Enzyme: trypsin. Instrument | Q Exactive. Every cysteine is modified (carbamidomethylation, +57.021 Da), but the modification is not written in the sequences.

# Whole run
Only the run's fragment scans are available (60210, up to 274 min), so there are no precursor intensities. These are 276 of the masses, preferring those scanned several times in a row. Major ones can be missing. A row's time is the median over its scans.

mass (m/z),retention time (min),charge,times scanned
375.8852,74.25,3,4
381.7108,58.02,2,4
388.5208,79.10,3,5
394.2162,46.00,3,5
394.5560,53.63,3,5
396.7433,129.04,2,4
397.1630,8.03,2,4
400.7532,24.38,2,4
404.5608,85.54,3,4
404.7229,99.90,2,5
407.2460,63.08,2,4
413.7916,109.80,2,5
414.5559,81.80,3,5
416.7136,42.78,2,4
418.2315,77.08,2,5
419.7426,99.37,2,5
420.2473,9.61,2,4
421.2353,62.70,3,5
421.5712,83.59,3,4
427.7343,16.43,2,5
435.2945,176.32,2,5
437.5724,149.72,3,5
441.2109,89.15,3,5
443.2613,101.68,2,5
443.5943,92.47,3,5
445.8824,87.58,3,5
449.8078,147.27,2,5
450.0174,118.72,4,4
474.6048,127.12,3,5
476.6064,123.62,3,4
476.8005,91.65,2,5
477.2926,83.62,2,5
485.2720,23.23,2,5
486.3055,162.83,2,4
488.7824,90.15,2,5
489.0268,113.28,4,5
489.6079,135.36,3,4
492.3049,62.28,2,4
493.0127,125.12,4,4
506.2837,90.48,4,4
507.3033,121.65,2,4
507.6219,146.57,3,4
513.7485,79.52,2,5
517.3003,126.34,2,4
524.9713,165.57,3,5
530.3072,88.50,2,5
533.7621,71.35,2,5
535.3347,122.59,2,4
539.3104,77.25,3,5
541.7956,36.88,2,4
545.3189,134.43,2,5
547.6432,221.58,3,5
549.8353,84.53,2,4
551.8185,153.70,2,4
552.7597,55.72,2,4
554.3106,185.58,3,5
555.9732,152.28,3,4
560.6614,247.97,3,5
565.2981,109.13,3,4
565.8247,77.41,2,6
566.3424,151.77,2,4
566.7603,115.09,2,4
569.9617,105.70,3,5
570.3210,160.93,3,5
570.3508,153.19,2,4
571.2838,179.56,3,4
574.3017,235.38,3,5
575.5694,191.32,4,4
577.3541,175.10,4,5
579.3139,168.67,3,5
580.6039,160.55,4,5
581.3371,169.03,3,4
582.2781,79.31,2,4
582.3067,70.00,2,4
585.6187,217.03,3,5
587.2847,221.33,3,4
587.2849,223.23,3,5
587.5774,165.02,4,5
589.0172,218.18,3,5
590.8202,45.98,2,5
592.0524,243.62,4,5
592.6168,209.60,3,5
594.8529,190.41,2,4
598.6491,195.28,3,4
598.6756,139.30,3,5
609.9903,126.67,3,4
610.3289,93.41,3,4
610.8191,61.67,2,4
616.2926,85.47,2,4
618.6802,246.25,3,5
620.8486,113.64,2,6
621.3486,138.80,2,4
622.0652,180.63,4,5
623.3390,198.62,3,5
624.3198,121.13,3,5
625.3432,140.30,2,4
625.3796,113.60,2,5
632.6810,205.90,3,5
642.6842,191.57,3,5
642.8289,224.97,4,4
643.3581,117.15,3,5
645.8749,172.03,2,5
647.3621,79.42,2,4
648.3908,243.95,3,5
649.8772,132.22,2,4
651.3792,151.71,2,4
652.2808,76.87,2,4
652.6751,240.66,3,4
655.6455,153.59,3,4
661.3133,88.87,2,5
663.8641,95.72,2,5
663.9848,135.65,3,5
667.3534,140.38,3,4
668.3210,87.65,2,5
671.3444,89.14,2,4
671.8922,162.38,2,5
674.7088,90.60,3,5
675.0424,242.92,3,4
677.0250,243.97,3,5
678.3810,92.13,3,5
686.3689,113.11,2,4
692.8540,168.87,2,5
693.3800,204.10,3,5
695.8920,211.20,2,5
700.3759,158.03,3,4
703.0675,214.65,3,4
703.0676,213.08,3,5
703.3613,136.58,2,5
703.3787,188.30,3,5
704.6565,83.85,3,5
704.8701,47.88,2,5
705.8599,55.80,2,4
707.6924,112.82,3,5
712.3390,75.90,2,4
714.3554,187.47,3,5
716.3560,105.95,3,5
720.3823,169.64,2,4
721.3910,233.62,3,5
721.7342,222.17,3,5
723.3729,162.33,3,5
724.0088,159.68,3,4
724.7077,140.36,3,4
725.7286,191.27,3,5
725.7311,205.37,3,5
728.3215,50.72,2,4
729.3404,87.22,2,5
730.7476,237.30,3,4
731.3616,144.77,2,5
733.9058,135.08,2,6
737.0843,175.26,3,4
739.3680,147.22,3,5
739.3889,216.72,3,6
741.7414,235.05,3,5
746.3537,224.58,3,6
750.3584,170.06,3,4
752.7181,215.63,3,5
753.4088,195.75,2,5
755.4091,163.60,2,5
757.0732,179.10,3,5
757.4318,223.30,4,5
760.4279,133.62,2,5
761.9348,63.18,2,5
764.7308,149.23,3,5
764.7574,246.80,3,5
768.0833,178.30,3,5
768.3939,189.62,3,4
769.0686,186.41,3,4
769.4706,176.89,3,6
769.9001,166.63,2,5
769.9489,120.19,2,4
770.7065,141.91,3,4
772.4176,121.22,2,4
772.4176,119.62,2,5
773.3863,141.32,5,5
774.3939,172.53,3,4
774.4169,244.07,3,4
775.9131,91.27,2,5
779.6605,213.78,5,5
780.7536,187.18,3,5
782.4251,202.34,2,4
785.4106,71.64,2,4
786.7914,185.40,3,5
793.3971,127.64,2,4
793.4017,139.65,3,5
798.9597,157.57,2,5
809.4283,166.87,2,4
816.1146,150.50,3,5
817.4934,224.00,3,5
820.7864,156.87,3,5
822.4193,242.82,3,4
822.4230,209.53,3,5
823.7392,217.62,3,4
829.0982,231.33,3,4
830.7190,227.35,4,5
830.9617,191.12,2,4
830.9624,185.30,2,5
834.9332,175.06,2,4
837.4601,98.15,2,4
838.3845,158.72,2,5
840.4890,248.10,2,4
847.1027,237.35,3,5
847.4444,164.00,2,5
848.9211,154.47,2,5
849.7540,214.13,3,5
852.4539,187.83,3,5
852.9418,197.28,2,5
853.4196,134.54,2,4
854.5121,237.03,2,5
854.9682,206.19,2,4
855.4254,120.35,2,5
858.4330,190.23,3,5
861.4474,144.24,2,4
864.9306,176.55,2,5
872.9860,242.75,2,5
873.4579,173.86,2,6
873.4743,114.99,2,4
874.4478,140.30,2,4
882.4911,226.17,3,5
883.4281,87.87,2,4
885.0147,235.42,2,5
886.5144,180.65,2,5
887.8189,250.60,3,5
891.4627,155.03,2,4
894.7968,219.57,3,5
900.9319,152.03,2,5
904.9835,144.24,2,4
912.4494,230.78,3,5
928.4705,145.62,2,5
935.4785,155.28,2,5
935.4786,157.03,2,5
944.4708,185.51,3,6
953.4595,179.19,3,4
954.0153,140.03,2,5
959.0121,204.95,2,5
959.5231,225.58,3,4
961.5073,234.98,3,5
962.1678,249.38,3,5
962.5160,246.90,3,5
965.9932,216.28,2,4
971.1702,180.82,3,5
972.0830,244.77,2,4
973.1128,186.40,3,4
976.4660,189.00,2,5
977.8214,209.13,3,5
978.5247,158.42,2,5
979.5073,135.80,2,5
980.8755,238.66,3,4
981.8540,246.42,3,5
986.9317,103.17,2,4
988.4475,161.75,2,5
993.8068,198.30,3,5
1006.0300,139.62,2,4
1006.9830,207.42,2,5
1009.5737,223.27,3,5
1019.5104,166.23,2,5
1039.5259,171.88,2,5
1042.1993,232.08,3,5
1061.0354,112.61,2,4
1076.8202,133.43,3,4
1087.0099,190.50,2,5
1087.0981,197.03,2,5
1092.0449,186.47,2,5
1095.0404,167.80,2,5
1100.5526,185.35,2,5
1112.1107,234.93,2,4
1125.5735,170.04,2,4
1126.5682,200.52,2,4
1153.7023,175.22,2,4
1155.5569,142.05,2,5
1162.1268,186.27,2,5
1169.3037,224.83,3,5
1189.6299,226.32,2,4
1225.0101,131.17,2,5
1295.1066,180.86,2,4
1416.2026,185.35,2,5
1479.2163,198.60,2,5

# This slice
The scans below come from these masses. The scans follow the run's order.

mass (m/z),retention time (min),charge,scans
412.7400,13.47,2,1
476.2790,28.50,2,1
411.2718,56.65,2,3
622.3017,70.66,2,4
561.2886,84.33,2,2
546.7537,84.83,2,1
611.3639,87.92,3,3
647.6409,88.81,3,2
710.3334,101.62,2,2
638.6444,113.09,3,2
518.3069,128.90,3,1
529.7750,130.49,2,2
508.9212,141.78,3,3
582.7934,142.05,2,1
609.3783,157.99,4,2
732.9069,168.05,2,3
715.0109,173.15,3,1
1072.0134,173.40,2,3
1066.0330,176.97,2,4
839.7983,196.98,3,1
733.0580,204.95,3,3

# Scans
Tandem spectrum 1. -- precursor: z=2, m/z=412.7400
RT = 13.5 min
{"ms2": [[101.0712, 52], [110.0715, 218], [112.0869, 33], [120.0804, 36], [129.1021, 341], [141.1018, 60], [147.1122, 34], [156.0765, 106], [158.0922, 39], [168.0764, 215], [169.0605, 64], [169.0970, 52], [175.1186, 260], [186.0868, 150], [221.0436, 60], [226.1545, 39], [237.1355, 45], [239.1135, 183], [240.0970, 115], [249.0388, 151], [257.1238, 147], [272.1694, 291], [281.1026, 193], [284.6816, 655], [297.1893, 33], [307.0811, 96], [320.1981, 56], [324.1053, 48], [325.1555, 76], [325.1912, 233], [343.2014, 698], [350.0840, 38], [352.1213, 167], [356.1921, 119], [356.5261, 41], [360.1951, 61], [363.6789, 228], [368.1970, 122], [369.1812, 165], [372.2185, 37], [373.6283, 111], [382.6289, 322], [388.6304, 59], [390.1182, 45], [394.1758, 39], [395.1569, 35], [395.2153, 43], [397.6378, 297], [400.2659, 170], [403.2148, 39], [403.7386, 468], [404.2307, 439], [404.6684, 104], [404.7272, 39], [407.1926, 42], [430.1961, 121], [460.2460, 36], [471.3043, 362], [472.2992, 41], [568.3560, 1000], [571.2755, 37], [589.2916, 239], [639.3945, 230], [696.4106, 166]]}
Leading candidate: QGAPAKPR [0.99]
Ion assignments: 101.0712 a1; 112.0869 imm R-NH3; 141.1018 internal AP-CO; 158.0922 a2; 168.0764 b2-H2O; 169.0605 b2-NH3; 169.0970 internal AP; 175.1186 y1; 186.0868 b2; 226.1545 internal KP; 239.1135 b3-H2O; 240.0970 b3-NH3; 257.1238 b3; 272.1694 y2; 284.6816 y5^2+; 297.1893 internal PAK; 320.1981 y6^2+; 400.2659 y3; 403.7386 parent-H2O^2+; 404.2307 parent-NH3^2+; 471.3043 y4; 568.3560 y5; 639.3945 y6; 696.4106 y7

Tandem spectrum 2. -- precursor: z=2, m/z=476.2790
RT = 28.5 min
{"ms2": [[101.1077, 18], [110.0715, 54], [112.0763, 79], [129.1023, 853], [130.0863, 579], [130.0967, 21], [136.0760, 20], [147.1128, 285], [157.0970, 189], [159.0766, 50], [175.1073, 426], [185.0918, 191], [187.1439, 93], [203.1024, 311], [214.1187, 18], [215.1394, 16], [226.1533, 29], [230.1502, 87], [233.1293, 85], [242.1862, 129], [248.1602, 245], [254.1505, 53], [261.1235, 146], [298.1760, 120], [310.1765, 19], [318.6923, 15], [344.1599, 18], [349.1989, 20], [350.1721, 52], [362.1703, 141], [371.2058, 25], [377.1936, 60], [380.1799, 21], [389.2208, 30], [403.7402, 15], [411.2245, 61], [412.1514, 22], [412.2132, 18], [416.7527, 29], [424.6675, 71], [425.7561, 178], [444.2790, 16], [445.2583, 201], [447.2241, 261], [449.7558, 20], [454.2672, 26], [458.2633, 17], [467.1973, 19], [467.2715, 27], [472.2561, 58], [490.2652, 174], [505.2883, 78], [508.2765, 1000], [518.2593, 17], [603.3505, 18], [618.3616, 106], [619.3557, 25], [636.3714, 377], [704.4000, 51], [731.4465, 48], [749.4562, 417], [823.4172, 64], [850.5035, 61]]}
Leading candidate: TTLKPYTK [0.99]
Ion assignments: 101.1077 imm K; 129.1023 y1-H2O; 130.0863 y1-NH3; 136.0760 imm Y; 147.1128 y1; 175.1073 a2; 185.0918 b2-H2O; 187.1439 internal TL-CO; 203.1024 b2; 215.1394 internal TL; 226.1533 internal KP; 230.1502 y2-H2O; 233.1293 internal PY-CO; 242.1862 internal LK; 248.1602 y2; 261.1235 internal PY; 298.1760 b3-H2O; 310.1765 y5-NH3^2+; 318.6923 y5^2+; 344.1599 internal PYT-H2O; 362.1703 internal PYT; 389.2208 internal KPY; 411.2245 y3; 416.7527 y7-H2O^2+; 425.7561 y7^2+; 444.2790 b4; 467.2715 parent-H2O^2+; 490.2652 y4-H2O; 508.2765 y4; 618.3616 y5-H2O; 636.3714 y5; 704.4000 b6; 731.4465 y6-H2O; 749.4562 y6; 850.5035 y7

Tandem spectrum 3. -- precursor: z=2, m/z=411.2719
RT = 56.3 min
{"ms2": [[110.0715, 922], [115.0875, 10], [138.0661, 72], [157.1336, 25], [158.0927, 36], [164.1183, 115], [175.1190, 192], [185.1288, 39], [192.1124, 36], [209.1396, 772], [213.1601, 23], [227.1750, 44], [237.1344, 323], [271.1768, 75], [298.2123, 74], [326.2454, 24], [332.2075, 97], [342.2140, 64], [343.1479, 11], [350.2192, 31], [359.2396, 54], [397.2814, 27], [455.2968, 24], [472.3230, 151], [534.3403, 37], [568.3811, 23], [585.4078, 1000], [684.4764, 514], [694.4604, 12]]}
Leading candidate: HVLLAIR [0.98]
Ion assignments: 110.0715 imm H; 157.1336 internal LA-CO; 158.0927 y1-NH3; 175.1190 y1; 185.1288 internal LA; 209.1396 a2; 213.1601 internal VL; 227.1750 internal LL; 237.1344 b2; 271.1768 y2-NH3; 298.2123 internal LLA; 326.2454 internal VLL; 332.2075 b3-H2O; 342.2140 y3-NH3; 350.2192 b3; 359.2396 y3; 397.2814 internal VLLA; 455.2968 y4-NH3; 472.3230 y4; 534.3403 b5; 568.3811 y5-NH3; 585.4078 y5; 684.4764 y6

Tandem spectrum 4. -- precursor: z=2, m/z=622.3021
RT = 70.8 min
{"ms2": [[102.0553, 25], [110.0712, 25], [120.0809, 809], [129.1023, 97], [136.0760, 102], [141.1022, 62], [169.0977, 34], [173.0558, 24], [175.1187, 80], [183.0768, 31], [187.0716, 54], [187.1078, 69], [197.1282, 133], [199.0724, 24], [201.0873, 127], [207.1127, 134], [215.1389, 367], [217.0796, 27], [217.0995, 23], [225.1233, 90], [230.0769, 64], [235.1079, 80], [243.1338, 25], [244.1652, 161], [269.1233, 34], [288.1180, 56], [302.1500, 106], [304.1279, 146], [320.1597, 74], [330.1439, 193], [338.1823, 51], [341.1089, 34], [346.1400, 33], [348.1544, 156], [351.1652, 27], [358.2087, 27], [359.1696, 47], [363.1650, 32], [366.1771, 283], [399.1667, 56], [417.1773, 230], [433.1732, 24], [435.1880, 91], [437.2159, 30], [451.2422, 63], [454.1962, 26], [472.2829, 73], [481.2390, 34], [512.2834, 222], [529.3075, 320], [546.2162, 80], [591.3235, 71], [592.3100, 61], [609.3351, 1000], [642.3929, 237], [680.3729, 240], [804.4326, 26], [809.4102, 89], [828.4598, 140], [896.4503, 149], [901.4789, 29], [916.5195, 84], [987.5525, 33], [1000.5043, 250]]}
Leading candidate: [Acetyl]-ASFSEAPPGNPK [0.99]
Ion assignments: 102.0553 imm E; 120.0809 imm F; 129.1023 y1-H2O; 141.1022 internal AP-CO; 169.0977 internal AP; 183.0768 b2-H2O; 201.0873 b2; 207.1127 internal SF-CO; 217.0995 internal SF-H2O; 235.1079 internal SF; 244.1652 y2; 269.1233 internal PGN; 288.1180 internal SEA; 320.1597 a3; 330.1439 b3-H2O; 348.1544 b3; 358.2087 y3; 366.1771 internal PPGN; 417.1773 b4-H2O; 435.1880 b4; 512.2834 y5; 546.2162 b5-H2O; 592.3100 y6-NH3; 609.3351 y6; 680.3729 y7; 809.4102 y8; 896.4503 y9

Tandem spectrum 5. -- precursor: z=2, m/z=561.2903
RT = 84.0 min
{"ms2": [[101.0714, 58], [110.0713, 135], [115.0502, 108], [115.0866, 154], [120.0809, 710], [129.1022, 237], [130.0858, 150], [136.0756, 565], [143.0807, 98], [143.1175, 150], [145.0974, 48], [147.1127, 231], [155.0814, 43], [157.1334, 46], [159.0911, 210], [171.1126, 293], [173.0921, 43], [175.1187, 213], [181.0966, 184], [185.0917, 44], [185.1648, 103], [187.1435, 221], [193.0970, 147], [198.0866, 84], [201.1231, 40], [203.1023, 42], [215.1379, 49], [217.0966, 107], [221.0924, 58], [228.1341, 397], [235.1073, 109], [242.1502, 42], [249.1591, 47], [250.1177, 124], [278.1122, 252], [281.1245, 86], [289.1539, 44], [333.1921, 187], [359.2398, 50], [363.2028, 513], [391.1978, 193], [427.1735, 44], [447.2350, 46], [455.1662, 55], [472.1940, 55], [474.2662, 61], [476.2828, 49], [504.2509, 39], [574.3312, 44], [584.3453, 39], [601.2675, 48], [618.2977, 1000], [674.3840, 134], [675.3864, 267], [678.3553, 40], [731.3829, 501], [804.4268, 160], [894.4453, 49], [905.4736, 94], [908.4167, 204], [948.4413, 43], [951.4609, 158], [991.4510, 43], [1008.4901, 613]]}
Leading candidate: IGGYIGGGNWK [0.99]
Ion assignments: 115.0502 internal GG; 129.1022 y1-H2O; 130.0858 y1-NH3; 136.0756 imm Y; 143.1175 a2; 147.1127 y1; 159.0911 imm W; 171.1126 b2; 193.0970 internal GY-CO; 221.0924 internal GY; 228.1341 b3; 278.1122 internal GGY; 333.1921 y2; 363.2028 a4; 391.1978 b4; 447.2350 y3; 504.2509 y4; 601.2675 y6-NH3; 618.2977 y6; 731.3829 y7; 894.4453 y8; 951.4609 y9; 1008.4901 y10

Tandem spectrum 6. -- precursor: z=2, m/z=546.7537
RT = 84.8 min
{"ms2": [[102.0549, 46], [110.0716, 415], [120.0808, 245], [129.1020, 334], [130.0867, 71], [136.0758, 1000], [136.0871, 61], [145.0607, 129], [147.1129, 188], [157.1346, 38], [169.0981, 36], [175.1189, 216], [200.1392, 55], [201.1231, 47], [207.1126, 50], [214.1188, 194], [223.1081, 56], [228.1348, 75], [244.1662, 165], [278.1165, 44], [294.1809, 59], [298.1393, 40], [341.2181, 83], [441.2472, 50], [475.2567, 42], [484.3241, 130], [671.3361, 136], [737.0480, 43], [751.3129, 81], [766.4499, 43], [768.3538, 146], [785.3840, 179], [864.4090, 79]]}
Leading candidate: GSYNTEFFK [0.95]
Ion assignments: 102.0549 imm E; 120.0808 imm F; 129.1020 y1-H2O; 130.0867 y1-NH3; 136.0758 imm Y; 145.0607 b2; 147.1129 y1; 294.1809 y2; 441.2472 y3; 671.3361 y5; 768.3538 y6-NH3; 785.3840 y6

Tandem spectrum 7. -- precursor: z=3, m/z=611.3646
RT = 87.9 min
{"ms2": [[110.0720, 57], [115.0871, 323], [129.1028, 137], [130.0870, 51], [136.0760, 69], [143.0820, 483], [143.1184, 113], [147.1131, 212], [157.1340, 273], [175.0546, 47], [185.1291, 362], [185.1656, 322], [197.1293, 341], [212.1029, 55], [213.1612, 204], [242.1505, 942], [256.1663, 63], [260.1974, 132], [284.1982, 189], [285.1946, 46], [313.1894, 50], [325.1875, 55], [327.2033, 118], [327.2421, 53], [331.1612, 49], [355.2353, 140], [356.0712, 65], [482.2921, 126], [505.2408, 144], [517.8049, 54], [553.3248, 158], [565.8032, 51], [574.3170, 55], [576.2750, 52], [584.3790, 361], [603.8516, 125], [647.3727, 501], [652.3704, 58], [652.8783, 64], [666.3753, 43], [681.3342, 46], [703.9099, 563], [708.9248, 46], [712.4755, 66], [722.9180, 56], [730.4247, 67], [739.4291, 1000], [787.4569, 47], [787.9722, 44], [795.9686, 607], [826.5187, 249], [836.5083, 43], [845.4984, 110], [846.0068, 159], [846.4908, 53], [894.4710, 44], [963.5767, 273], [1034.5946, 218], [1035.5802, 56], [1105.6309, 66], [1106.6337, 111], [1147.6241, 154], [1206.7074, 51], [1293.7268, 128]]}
Leading candidate: AAVLALSTAAHNKPNLIK [0.99]
Ion assignments: 110.0720 imm H; 115.0871 a2; 129.1028 y1-H2O; 130.0870 y1-NH3; 143.0820 b2; 147.1131 y1; 157.1340 internal LA-CO; 185.1291 internal LA; 185.1656 internal VL-CO; 212.1029 internal PN; 213.1612 internal VL; 242.1505 b3; 260.1974 y2; 284.1982 internal AVL; 325.1875 internal PNL; 327.2421 a4; 331.1612 internal STAA; 355.2353 b4; 482.2921 y8^2+; 517.8049 y9^2+; 553.3248 y10^2+; 584.3790 y5; 603.8516 y11^2+; 647.3727 y12^2+; 703.9099 y13^2+; 712.4755 y6; 730.4247 y14-H2O^2+; 739.4291 y14^2+; 787.4569 y15-NH3^2+; 795.9686 y15^2+; 826.5187 y7; 836.5083 y16-H2O^2+; 845.4984 y16^2+; 846.0068 y16^2+ iso1; 963.5767 y8; 1206.7074 y11; 1293.7268 y12

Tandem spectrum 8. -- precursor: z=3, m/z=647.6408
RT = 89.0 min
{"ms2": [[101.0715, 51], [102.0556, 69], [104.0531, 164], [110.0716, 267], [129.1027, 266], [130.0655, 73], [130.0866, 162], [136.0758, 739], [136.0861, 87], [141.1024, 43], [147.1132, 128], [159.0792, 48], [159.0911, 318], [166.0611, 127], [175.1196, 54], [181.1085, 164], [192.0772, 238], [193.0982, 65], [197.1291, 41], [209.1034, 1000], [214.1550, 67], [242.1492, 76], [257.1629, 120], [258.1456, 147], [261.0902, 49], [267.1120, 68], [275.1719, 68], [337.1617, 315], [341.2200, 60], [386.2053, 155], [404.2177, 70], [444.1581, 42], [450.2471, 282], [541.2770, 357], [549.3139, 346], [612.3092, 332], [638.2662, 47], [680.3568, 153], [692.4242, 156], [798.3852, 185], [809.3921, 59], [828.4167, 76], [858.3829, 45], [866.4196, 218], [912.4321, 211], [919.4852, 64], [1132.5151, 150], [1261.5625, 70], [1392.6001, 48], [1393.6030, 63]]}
Leading candidate: AHQLVMEGYNWAHEQK [0.99]
Ion assignments: 101.0715 imm Q; 102.0556 imm E; 104.0531 imm M; 110.0716 imm H; 129.1027 y1-H2O; 130.0866 y1-NH3; 136.0758 imm Y; 147.1132 y1; 159.0911 imm W; 181.1085 a2; 209.1034 b2; 214.1550 internal QL-CO; 242.1492 internal QL; 257.1629 y2-H2O; 258.1456 y2-NH3; 261.0902 internal ME; 275.1719 y2; 337.1617 b3; 341.2200 internal QLV; 386.2053 y3-H2O; 404.2177 y3; 450.2471 b4; 541.2770 y4; 549.3139 b5; 612.3092 y5; 680.3568 b6; 798.3852 y6; 809.3921 b7; 866.4196 b8; 912.4321 y7; 1132.5151 y9; 1261.5625 y10; 1392.6001 y11; 1393.6030 y11 iso1

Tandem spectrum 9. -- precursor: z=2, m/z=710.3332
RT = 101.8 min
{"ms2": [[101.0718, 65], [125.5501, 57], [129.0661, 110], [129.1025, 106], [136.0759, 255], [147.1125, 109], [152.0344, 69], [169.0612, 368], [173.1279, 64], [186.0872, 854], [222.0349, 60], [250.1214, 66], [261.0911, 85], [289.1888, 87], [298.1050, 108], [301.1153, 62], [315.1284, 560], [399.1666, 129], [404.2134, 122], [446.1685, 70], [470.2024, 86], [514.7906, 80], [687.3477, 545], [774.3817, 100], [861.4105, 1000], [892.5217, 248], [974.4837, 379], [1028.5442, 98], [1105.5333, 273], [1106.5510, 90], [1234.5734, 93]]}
Leading candidate: GQEMISSPWDAAK [0.99]
Ion assignments: 101.0718 imm Q; 129.1025 y1-H2O; 147.1125 y1; 169.0612 b2-NH3; 186.0872 b2; 261.0911 internal EM; 289.1888 y3; 298.1050 b3-NH3; 315.1284 b3; 399.1666 internal PWD; 404.2134 y4; 446.1685 b4; 470.2024 internal PWDA; 687.3477 y6; 774.3817 y7; 861.4105 y8; 974.4837 y9; 1105.5333 y10; 1234.5734 y11

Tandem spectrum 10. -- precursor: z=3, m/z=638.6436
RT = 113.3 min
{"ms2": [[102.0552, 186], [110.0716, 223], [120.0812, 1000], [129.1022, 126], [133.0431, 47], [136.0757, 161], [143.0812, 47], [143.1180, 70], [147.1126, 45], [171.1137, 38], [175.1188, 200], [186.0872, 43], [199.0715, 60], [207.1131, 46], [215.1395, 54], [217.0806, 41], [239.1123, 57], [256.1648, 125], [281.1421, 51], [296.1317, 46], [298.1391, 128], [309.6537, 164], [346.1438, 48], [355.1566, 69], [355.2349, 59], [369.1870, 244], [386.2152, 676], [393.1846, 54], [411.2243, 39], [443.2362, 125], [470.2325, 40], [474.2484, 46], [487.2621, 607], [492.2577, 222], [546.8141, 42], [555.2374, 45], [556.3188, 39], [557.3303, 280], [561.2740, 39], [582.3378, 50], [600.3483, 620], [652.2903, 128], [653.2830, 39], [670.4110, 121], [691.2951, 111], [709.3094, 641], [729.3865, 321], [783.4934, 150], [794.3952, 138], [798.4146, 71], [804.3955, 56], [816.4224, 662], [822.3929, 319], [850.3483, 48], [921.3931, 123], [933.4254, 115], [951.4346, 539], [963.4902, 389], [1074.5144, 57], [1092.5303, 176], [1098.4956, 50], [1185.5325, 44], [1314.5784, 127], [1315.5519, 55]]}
Leading candidate: HTGPVCGLEFSELTPNR [0.99]
Ion assignments: 102.0552 imm E; 110.0716 imm H; 120.0812 imm F; 133.0431 imm C(cam); 143.1180 internal GL-CO; 171.1137 internal GL; 175.1188 y1; 199.0715 internal SE-H2O; 215.1395 internal LT; 217.0806 internal SE; 239.1123 b2; 296.1317 b3; 355.1566 b7^2+; 369.1870 y3-NH3; 386.2152 y3; 393.1846 b4; 470.2325 y4-NH3; 474.2484 b5-H2O; 487.2621 y4; 492.2577 b5; 582.3378 y5-H2O; 600.3483 y5; 652.2903 b6; 691.2951 b7-H2O; 709.3094 b7; 729.3865 y6; 794.3952 a8; 798.4146 y7-H2O; 816.4224 y7; 822.3929 b8; 933.4254 b9-H2O; 951.4346 b9; 963.4902 y8; 1074.5144 y9-H2O; 1092.5303 y9; 1098.4956 b10; 1185.5325 b11; 1314.5784 b12

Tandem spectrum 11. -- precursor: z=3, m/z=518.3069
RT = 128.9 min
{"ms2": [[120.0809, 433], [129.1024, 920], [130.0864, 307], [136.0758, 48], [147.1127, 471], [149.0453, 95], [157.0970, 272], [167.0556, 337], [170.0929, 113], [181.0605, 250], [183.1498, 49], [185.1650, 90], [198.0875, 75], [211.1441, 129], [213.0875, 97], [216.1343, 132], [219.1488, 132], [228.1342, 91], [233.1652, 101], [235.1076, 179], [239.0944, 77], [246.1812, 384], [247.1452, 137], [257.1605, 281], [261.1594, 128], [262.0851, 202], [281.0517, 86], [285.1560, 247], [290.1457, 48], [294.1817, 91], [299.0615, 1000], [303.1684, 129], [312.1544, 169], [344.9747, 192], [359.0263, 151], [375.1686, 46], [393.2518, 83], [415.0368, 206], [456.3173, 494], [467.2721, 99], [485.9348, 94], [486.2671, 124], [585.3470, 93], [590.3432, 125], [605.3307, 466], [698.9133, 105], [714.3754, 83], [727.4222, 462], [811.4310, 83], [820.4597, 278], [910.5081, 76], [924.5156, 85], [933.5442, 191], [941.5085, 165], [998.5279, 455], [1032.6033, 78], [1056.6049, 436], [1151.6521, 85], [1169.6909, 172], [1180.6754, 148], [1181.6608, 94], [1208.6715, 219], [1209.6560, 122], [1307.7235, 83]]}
Leading candidate: VGGGLISELRDPIVK [0.99]
Ion assignments: 129.1024 a2; 130.0864 y1-NH3; 147.1127 y1; 157.0970 b2; 228.1342 internal GGL; 246.1812 y2; 285.1560 internal GGGL; 456.3173 y4; 486.2671 internal SELR; 585.3470 y10^2+; 698.9133 y13^2+; 727.4222 y14^2+; 1056.6049 y9; 1169.6909 y10; 1307.7235 b13

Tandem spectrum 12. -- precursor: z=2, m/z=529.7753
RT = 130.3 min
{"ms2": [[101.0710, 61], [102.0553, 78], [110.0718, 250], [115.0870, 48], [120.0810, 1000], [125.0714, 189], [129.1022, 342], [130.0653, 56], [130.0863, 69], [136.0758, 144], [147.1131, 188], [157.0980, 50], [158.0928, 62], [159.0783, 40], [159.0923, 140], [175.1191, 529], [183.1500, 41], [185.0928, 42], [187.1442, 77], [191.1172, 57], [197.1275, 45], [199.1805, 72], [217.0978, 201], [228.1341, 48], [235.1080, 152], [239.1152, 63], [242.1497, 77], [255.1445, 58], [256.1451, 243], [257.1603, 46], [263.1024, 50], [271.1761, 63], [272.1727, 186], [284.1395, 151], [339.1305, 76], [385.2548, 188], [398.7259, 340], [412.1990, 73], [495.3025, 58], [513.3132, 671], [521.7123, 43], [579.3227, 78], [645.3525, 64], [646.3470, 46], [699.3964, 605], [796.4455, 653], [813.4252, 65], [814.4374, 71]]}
Leading candidate: FDPWQLPR [0.99]
Ion assignments: 101.0710 imm Q; 120.0810 imm F; 158.0928 y1-NH3; 159.0923 imm W; 175.1191 y1; 235.1080 a2; 242.1497 internal QL; 255.1445 y2-NH3; 256.1451 internal PW-CO; 257.1603 y4^2+; 263.1024 b2; 272.1727 y2; 284.1395 internal PW; 385.2548 y3; 398.7259 y6^2+; 412.1990 internal PWQ; 495.3025 y4-H2O; 513.3132 y4; 699.3964 y5; 796.4455 y6

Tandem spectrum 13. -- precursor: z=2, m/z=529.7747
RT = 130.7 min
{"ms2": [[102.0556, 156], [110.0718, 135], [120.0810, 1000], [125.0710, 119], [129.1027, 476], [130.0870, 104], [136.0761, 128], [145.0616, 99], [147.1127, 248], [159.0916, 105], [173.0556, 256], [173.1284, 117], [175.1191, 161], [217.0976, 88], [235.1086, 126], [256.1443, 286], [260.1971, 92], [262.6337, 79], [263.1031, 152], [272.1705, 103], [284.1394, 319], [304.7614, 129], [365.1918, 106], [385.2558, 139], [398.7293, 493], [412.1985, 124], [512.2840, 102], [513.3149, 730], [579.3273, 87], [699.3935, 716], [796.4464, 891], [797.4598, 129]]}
The same precursor as scan 12 and at about the same time. The peaks in common include that scan's b2, y1, y2, y3, y4, y5, y6 and y6^2+.
Leading candidate: FDPWQLPR [0.99]
Ion assignments: 120.0810 imm F; 159.0916 imm W; 175.1191 y1; 235.1086 a2; 256.1443 internal PW-CO; 263.1031 b2; 272.1705 y2; 284.1394 internal PW; 385.2558 y3; 398.7293 y6^2+; 412.1985 internal PWQ; 513.3149 y4; 699.3935 y5; 796.4464 y6

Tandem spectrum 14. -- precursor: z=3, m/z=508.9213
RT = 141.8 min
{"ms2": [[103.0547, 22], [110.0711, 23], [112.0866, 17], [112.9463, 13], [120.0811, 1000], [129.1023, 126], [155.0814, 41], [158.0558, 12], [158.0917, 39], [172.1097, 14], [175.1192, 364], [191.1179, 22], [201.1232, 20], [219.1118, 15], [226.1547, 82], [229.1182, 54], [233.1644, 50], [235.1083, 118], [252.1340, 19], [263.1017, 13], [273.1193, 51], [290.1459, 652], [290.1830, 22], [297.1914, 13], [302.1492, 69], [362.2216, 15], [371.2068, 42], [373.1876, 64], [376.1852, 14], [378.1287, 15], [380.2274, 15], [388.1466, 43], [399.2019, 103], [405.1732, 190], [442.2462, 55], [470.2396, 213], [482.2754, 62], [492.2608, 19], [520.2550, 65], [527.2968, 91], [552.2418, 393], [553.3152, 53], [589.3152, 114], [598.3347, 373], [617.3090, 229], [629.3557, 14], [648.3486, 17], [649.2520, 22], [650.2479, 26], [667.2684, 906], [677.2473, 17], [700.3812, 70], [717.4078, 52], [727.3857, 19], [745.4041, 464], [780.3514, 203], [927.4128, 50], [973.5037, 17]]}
Leading candidate: KPPGFAFIDFDDR [0.99]
Ion assignments: 112.0866 imm R-NH3; 120.0811 imm F; 155.0814 internal PG; 158.0917 y1-NH3; 175.1192 y1; 191.1179 internal FA-CO; 201.1232 internal ID-CO; 219.1118 internal FA; 226.1547 b2; 229.1182 internal ID; 235.1083 internal DF-CO; 252.1340 internal PPG; 263.1017 internal DF; 273.1193 y2-NH3; 290.1459 y2; 302.1492 internal PGF; 362.2216 b4-H2O; 373.1876 internal PGFA; 376.1852 internal FID; 378.1287 internal DFD; 380.2274 b4; 388.1466 y3-NH3; 399.2019 internal PPGF; 405.1732 y3; 470.2396 internal PPGFA; 520.2550 internal PGFAF; 527.2968 b5; 552.2418 y4; 598.3347 b6; 617.3090 internal PPGFAF; 649.2520 y5-H2O; 650.2479 y5-NH3; 667.2684 y5; 717.4078 a7; 727.3857 b7-H2O; 745.4041 b7; 780.3514 y6; 927.4128 y7

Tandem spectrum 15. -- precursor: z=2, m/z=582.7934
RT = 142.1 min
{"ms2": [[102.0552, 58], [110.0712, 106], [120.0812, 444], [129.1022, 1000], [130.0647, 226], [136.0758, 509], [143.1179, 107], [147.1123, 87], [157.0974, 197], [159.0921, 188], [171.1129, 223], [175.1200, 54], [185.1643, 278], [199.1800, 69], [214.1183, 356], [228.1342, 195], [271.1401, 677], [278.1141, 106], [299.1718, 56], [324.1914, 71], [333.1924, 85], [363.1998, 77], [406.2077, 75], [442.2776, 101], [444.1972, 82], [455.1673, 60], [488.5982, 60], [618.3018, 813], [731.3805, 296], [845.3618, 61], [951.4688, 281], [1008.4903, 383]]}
Against scan 5, this peptide measures about 43.01 Da heavier. The peaks in common include scan 5's y1, y2, y6, y7, y9 and y10. Moved by the same mass: scan 5's b2 to 214.1183, b3 to 271.1401.
Leading candidate: [Carbamyl]-IGGYIGGGNWK [0.85]; none of these [0.15]
Ion assignments: 129.1022 a1; 136.0758 imm Y; 143.1179 internal IG-CO; 147.1123 y1; 157.0974 b1; 159.0921 imm W; 171.1129 internal IG; 214.1183 b2; 228.1342 internal IGG; 271.1401 b3; 278.1141 internal GGY; 333.1924 y2; 618.3018 y6; 731.3805 y7; 951.4688 y9; 1008.4903 y10

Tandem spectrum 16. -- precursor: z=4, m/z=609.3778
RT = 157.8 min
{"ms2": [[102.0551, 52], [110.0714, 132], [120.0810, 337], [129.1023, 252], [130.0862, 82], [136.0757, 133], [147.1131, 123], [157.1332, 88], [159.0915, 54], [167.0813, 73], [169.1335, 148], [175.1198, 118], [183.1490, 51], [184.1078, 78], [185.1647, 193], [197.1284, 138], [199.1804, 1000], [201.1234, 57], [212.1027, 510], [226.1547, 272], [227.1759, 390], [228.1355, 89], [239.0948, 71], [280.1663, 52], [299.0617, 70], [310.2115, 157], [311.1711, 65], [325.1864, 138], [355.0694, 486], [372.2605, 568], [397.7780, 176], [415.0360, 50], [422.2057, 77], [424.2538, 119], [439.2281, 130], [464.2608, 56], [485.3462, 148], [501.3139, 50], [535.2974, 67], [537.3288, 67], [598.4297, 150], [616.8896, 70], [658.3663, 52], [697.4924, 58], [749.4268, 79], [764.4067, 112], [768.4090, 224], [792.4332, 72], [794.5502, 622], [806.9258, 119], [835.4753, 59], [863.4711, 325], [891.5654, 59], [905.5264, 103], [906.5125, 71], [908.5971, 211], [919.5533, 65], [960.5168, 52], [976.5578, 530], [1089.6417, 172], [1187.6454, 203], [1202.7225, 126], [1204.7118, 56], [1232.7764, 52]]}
Leading candidate: LLAGVTIAHGGVLPNINPVLLPKK [0.90]
Ion assignments: 110.0714 imm H; 129.1023 y1-H2O; 130.0862 y1-NH3; 147.1131 y1; 169.1335 internal PV-CO; 184.1078 internal PN-CO; 197.1284 internal PV; 199.1804 a2; 201.1234 internal VT; 212.1027 internal PN; 226.1547 internal PK; 227.1759 b2; 228.1355 internal NI; 310.2115 internal VLP; 311.1711 internal NPV; 325.1864 internal LPN; 372.2605 y3; 397.7780 y7^2+; 424.2538 internal VLPN; 439.2281 internal PNIN; 485.3462 y4; 501.3139 y14^3+; 598.4297 y5; 616.8896 y11^2+; 697.4924 y6; 794.5502 y7; 891.5654 y8-NH3; 908.5971 y8; 1089.6417 b12; 1202.7225 b13; 1232.7764 y11

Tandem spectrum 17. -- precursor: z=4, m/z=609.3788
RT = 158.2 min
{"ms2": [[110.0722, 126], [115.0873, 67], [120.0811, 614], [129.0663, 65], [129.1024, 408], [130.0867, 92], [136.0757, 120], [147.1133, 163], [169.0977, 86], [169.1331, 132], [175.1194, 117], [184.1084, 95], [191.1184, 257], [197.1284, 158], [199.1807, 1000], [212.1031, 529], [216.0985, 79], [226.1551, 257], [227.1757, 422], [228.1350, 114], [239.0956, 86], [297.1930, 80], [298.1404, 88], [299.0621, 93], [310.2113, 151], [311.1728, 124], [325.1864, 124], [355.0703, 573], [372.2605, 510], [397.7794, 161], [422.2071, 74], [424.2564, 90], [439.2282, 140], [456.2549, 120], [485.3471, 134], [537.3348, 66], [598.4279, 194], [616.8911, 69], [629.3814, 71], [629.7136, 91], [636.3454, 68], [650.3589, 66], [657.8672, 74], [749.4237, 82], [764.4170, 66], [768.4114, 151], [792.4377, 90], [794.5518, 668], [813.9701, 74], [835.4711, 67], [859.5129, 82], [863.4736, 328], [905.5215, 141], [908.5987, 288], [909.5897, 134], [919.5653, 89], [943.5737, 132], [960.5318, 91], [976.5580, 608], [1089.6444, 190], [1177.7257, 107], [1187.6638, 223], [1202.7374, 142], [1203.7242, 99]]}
The same precursor as scan 16 and at about the same time. Shared peaks include scan 16's y1, y3, y4, y5, y7, y7^2+, y8 and y11^2+.
Leading candidate: LLAGVTIAHGGVLPNINPVLLPKK [0.90]
Ion assignments: 110.0722 imm H; 129.1024 y1-H2O; 130.0867 y1-NH3; 147.1133 y1; 199.1807 a2; 227.1757 b2; 228.1350 internal AGV; 310.2113 internal VLP; 311.1728 internal NPV; 325.1864 internal LPN; 372.2605 y3; 397.7794 y7^2+; 424.2564 internal VLPN; 439.2282 internal PNIN; 485.3471 y4; 598.4279 y5; 616.8911 y11^2+; 794.5518 y7; 908.5987 y8; 1089.6444 b12; 1202.7374 b13

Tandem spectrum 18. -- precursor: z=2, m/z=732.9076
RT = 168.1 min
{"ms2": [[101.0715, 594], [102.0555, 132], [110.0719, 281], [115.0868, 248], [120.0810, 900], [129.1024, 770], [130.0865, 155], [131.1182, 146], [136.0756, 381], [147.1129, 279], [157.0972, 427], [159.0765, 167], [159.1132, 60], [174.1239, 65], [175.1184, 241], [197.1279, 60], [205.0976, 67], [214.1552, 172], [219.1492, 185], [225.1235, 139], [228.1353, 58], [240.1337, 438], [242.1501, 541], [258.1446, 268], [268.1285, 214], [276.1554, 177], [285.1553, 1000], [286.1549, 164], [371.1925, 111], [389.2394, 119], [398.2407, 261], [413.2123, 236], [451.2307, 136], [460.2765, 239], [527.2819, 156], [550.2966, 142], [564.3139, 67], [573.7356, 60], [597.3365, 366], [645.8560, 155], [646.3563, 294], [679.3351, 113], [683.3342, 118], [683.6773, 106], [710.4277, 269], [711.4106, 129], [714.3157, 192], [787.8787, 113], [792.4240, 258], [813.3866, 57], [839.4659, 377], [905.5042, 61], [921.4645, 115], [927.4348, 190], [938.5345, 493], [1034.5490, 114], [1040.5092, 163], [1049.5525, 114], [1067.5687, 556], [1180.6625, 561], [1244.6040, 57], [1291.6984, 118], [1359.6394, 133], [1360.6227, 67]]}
Leading candidate: not identified
Seems to contain ions of: ASVFGSSAEDGFLNVWDHEK, 3+, precursor 732.34. Ions: 147.1129 y1; 159.0765 b2; 258.1446 b3; 276.1554 y2; 413.2123 y3; 714.3157 y5; 813.3866 y6; 927.4348 y7; 1040.5092 y8; 1244.6040 y10; 1359.6394 y11

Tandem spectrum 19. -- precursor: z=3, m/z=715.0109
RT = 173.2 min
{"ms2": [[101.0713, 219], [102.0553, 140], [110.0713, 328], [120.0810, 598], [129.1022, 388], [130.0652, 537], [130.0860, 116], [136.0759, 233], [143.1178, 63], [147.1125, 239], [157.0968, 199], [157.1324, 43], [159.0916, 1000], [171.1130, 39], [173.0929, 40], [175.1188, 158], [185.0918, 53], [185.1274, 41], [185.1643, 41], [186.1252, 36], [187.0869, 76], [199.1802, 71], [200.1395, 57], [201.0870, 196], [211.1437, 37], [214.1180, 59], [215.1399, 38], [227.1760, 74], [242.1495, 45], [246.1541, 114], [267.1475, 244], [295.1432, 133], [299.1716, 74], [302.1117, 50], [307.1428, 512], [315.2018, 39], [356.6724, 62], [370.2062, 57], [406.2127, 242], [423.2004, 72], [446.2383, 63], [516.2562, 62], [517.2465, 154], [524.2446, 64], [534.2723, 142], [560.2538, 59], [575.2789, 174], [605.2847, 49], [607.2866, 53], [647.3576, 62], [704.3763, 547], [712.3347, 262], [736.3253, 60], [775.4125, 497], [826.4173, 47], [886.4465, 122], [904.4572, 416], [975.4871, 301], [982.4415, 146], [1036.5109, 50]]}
Leading candidate: FFQTTELDWAEAGLQVCK [0.99]
Ion assignments: 101.0713 imm Q; 102.0553 imm E; 120.0810 imm F; 129.1022 y1-H2O; 130.0860 y1-NH3; 143.1178 internal GL-CO; 147.1125 y1; 159.0916 imm W; 171.1130 internal GL; 173.0929 internal AE-CO; 201.0870 internal AE; 242.1495 internal LQ; 267.1475 a2; 295.1432 b2; 299.1716 internal GLQ; 302.1117 internal DW; 307.1428 y2; 370.2062 internal AGLQ; 406.2127 y3; 423.2004 b3; 516.2562 y4-H2O; 517.2465 y4-NH3; 524.2446 b4; 534.2723 y4; 607.2866 b5-H2O; 647.3576 y5; 704.3763 y6; 736.3253 b6-H2O; 775.4125 y7; 886.4465 y8-H2O; 904.4572 y8; 975.4871 y9; 982.4415 b8

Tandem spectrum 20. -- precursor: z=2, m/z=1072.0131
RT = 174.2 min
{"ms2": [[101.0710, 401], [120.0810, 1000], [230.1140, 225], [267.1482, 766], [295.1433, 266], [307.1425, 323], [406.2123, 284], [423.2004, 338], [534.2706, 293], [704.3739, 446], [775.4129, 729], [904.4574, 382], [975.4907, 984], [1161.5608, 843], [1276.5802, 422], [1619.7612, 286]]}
The same neutral mass as scan 19, in a different charge state. The peaks in common include that scan's b3, y2, y3, y4, y6, y7, y8 and y9.
Leading candidate: FFQTTELDWAEAGLQVCK [0.99]
Ion assignments: 101.0710 imm Q; 120.0810 imm F; 230.1140 internal QT; 267.1482 a2; 295.1433 b2; 307.1425 y2; 406.2123 y3; 423.2004 b3; 534.2706 y4; 704.3739 y6; 775.4129 y7; 904.4574 y8; 975.4907 y9; 1161.5608 y10; 1276.5802 y11; 1619.7612 y14

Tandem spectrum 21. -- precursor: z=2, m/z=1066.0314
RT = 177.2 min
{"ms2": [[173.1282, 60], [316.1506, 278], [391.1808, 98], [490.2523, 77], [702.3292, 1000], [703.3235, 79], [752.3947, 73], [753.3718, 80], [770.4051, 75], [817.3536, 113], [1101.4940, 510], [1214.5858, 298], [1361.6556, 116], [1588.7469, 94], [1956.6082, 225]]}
Leading candidate: SLDVGANLFIGNLDPDVDEK [0.90]
Ion assignments: 173.1282 a2; 316.1506 b3; 391.1808 y3; 490.2523 y4; 702.3292 y6; 752.3947 b8-H2O; 753.3718 b8-NH3; 770.4051 b8; 817.3536 y7; 1101.4940 y10; 1214.5858 y11; 1361.6556 y12

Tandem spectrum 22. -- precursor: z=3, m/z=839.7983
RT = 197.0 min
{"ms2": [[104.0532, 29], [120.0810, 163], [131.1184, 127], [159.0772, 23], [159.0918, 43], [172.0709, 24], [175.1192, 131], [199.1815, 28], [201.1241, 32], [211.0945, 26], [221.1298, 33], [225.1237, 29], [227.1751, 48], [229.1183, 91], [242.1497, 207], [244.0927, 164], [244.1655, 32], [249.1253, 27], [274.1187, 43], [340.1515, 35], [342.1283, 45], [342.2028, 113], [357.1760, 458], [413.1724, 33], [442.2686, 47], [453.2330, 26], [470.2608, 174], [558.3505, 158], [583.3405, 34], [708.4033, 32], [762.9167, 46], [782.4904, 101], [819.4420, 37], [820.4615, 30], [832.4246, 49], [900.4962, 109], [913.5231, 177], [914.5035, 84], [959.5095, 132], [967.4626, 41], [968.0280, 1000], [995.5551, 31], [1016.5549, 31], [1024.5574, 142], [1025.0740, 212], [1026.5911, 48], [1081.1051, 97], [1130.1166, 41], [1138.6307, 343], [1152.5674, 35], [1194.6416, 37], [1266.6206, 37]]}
Leading candidate: LQDLLPSIINQLGPDNLDNLRR [0.90]
Ion assignments: 175.1192 y1; 199.1815 internal LL-CO; 201.1241 internal SI; 225.1237 b2-NH3; 227.1751 internal LL; 229.1183 internal DL; 242.1497 b2; 244.0927 internal QD; 340.1515 b3-NH3; 342.2028 internal DLL; 357.1760 b3; 442.2686 a4; 453.2330 b4-NH3; 470.2608 b4; 558.3505 y4; 583.3405 b5; 819.4420 y14^2+; 900.4962 y7; 959.5095 y17-NH3^2+; 968.0280 y17^2+; 1024.5574 y18^2+; 1081.1051 y19^2+; 1130.1166 y20-NH3^2+; 1138.6307 y20^2+; 1152.5674 y10-NH3

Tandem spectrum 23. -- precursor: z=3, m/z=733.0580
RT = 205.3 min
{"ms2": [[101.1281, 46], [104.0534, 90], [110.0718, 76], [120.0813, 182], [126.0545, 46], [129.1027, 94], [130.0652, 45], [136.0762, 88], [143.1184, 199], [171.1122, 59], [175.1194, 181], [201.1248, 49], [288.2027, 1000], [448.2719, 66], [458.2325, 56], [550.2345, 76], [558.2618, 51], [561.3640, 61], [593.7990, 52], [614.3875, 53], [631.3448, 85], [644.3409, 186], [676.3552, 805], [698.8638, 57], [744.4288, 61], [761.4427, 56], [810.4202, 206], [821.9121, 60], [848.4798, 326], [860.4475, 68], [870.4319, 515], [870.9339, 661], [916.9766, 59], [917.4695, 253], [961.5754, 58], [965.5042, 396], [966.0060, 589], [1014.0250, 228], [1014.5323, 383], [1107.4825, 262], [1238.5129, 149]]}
Leading candidate: unassigned

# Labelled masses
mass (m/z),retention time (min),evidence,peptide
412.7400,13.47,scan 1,QGAPAKPR
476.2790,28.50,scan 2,TTLKPYTK
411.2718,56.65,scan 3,HVLLAIR
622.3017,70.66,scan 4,[Acetyl]-ASFSEAPPGNPK
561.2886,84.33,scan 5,IGGYIGGGNWK
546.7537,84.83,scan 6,GSYNTEFFK
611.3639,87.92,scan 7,AAVLALSTAAHNKPNLIK
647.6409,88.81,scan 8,AHQLVMEGYNWAHEQK
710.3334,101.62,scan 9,GQEMISSPWDAAK
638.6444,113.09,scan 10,HTGPVCGLEFSELTPNR
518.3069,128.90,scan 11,VGGGLISELRDPIVK
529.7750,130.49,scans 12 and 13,FDPWQLPR
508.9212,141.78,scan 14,KPPGFAFIDFDDR
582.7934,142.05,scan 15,[Carbamyl]-IGGYIGGGNWK
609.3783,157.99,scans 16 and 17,LLAGVTIAHGGVLPNINPVLLPKK
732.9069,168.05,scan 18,unlabelled
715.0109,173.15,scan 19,FFQTTELDWAEAGLQVCK
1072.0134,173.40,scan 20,FFQTTELDWAEAGLQVCK
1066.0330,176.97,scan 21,SLDVGANLFIGNLDPDVDEK
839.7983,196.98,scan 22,LQDLLPSIINQLGPDNLDNLRR
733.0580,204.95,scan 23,unlabelled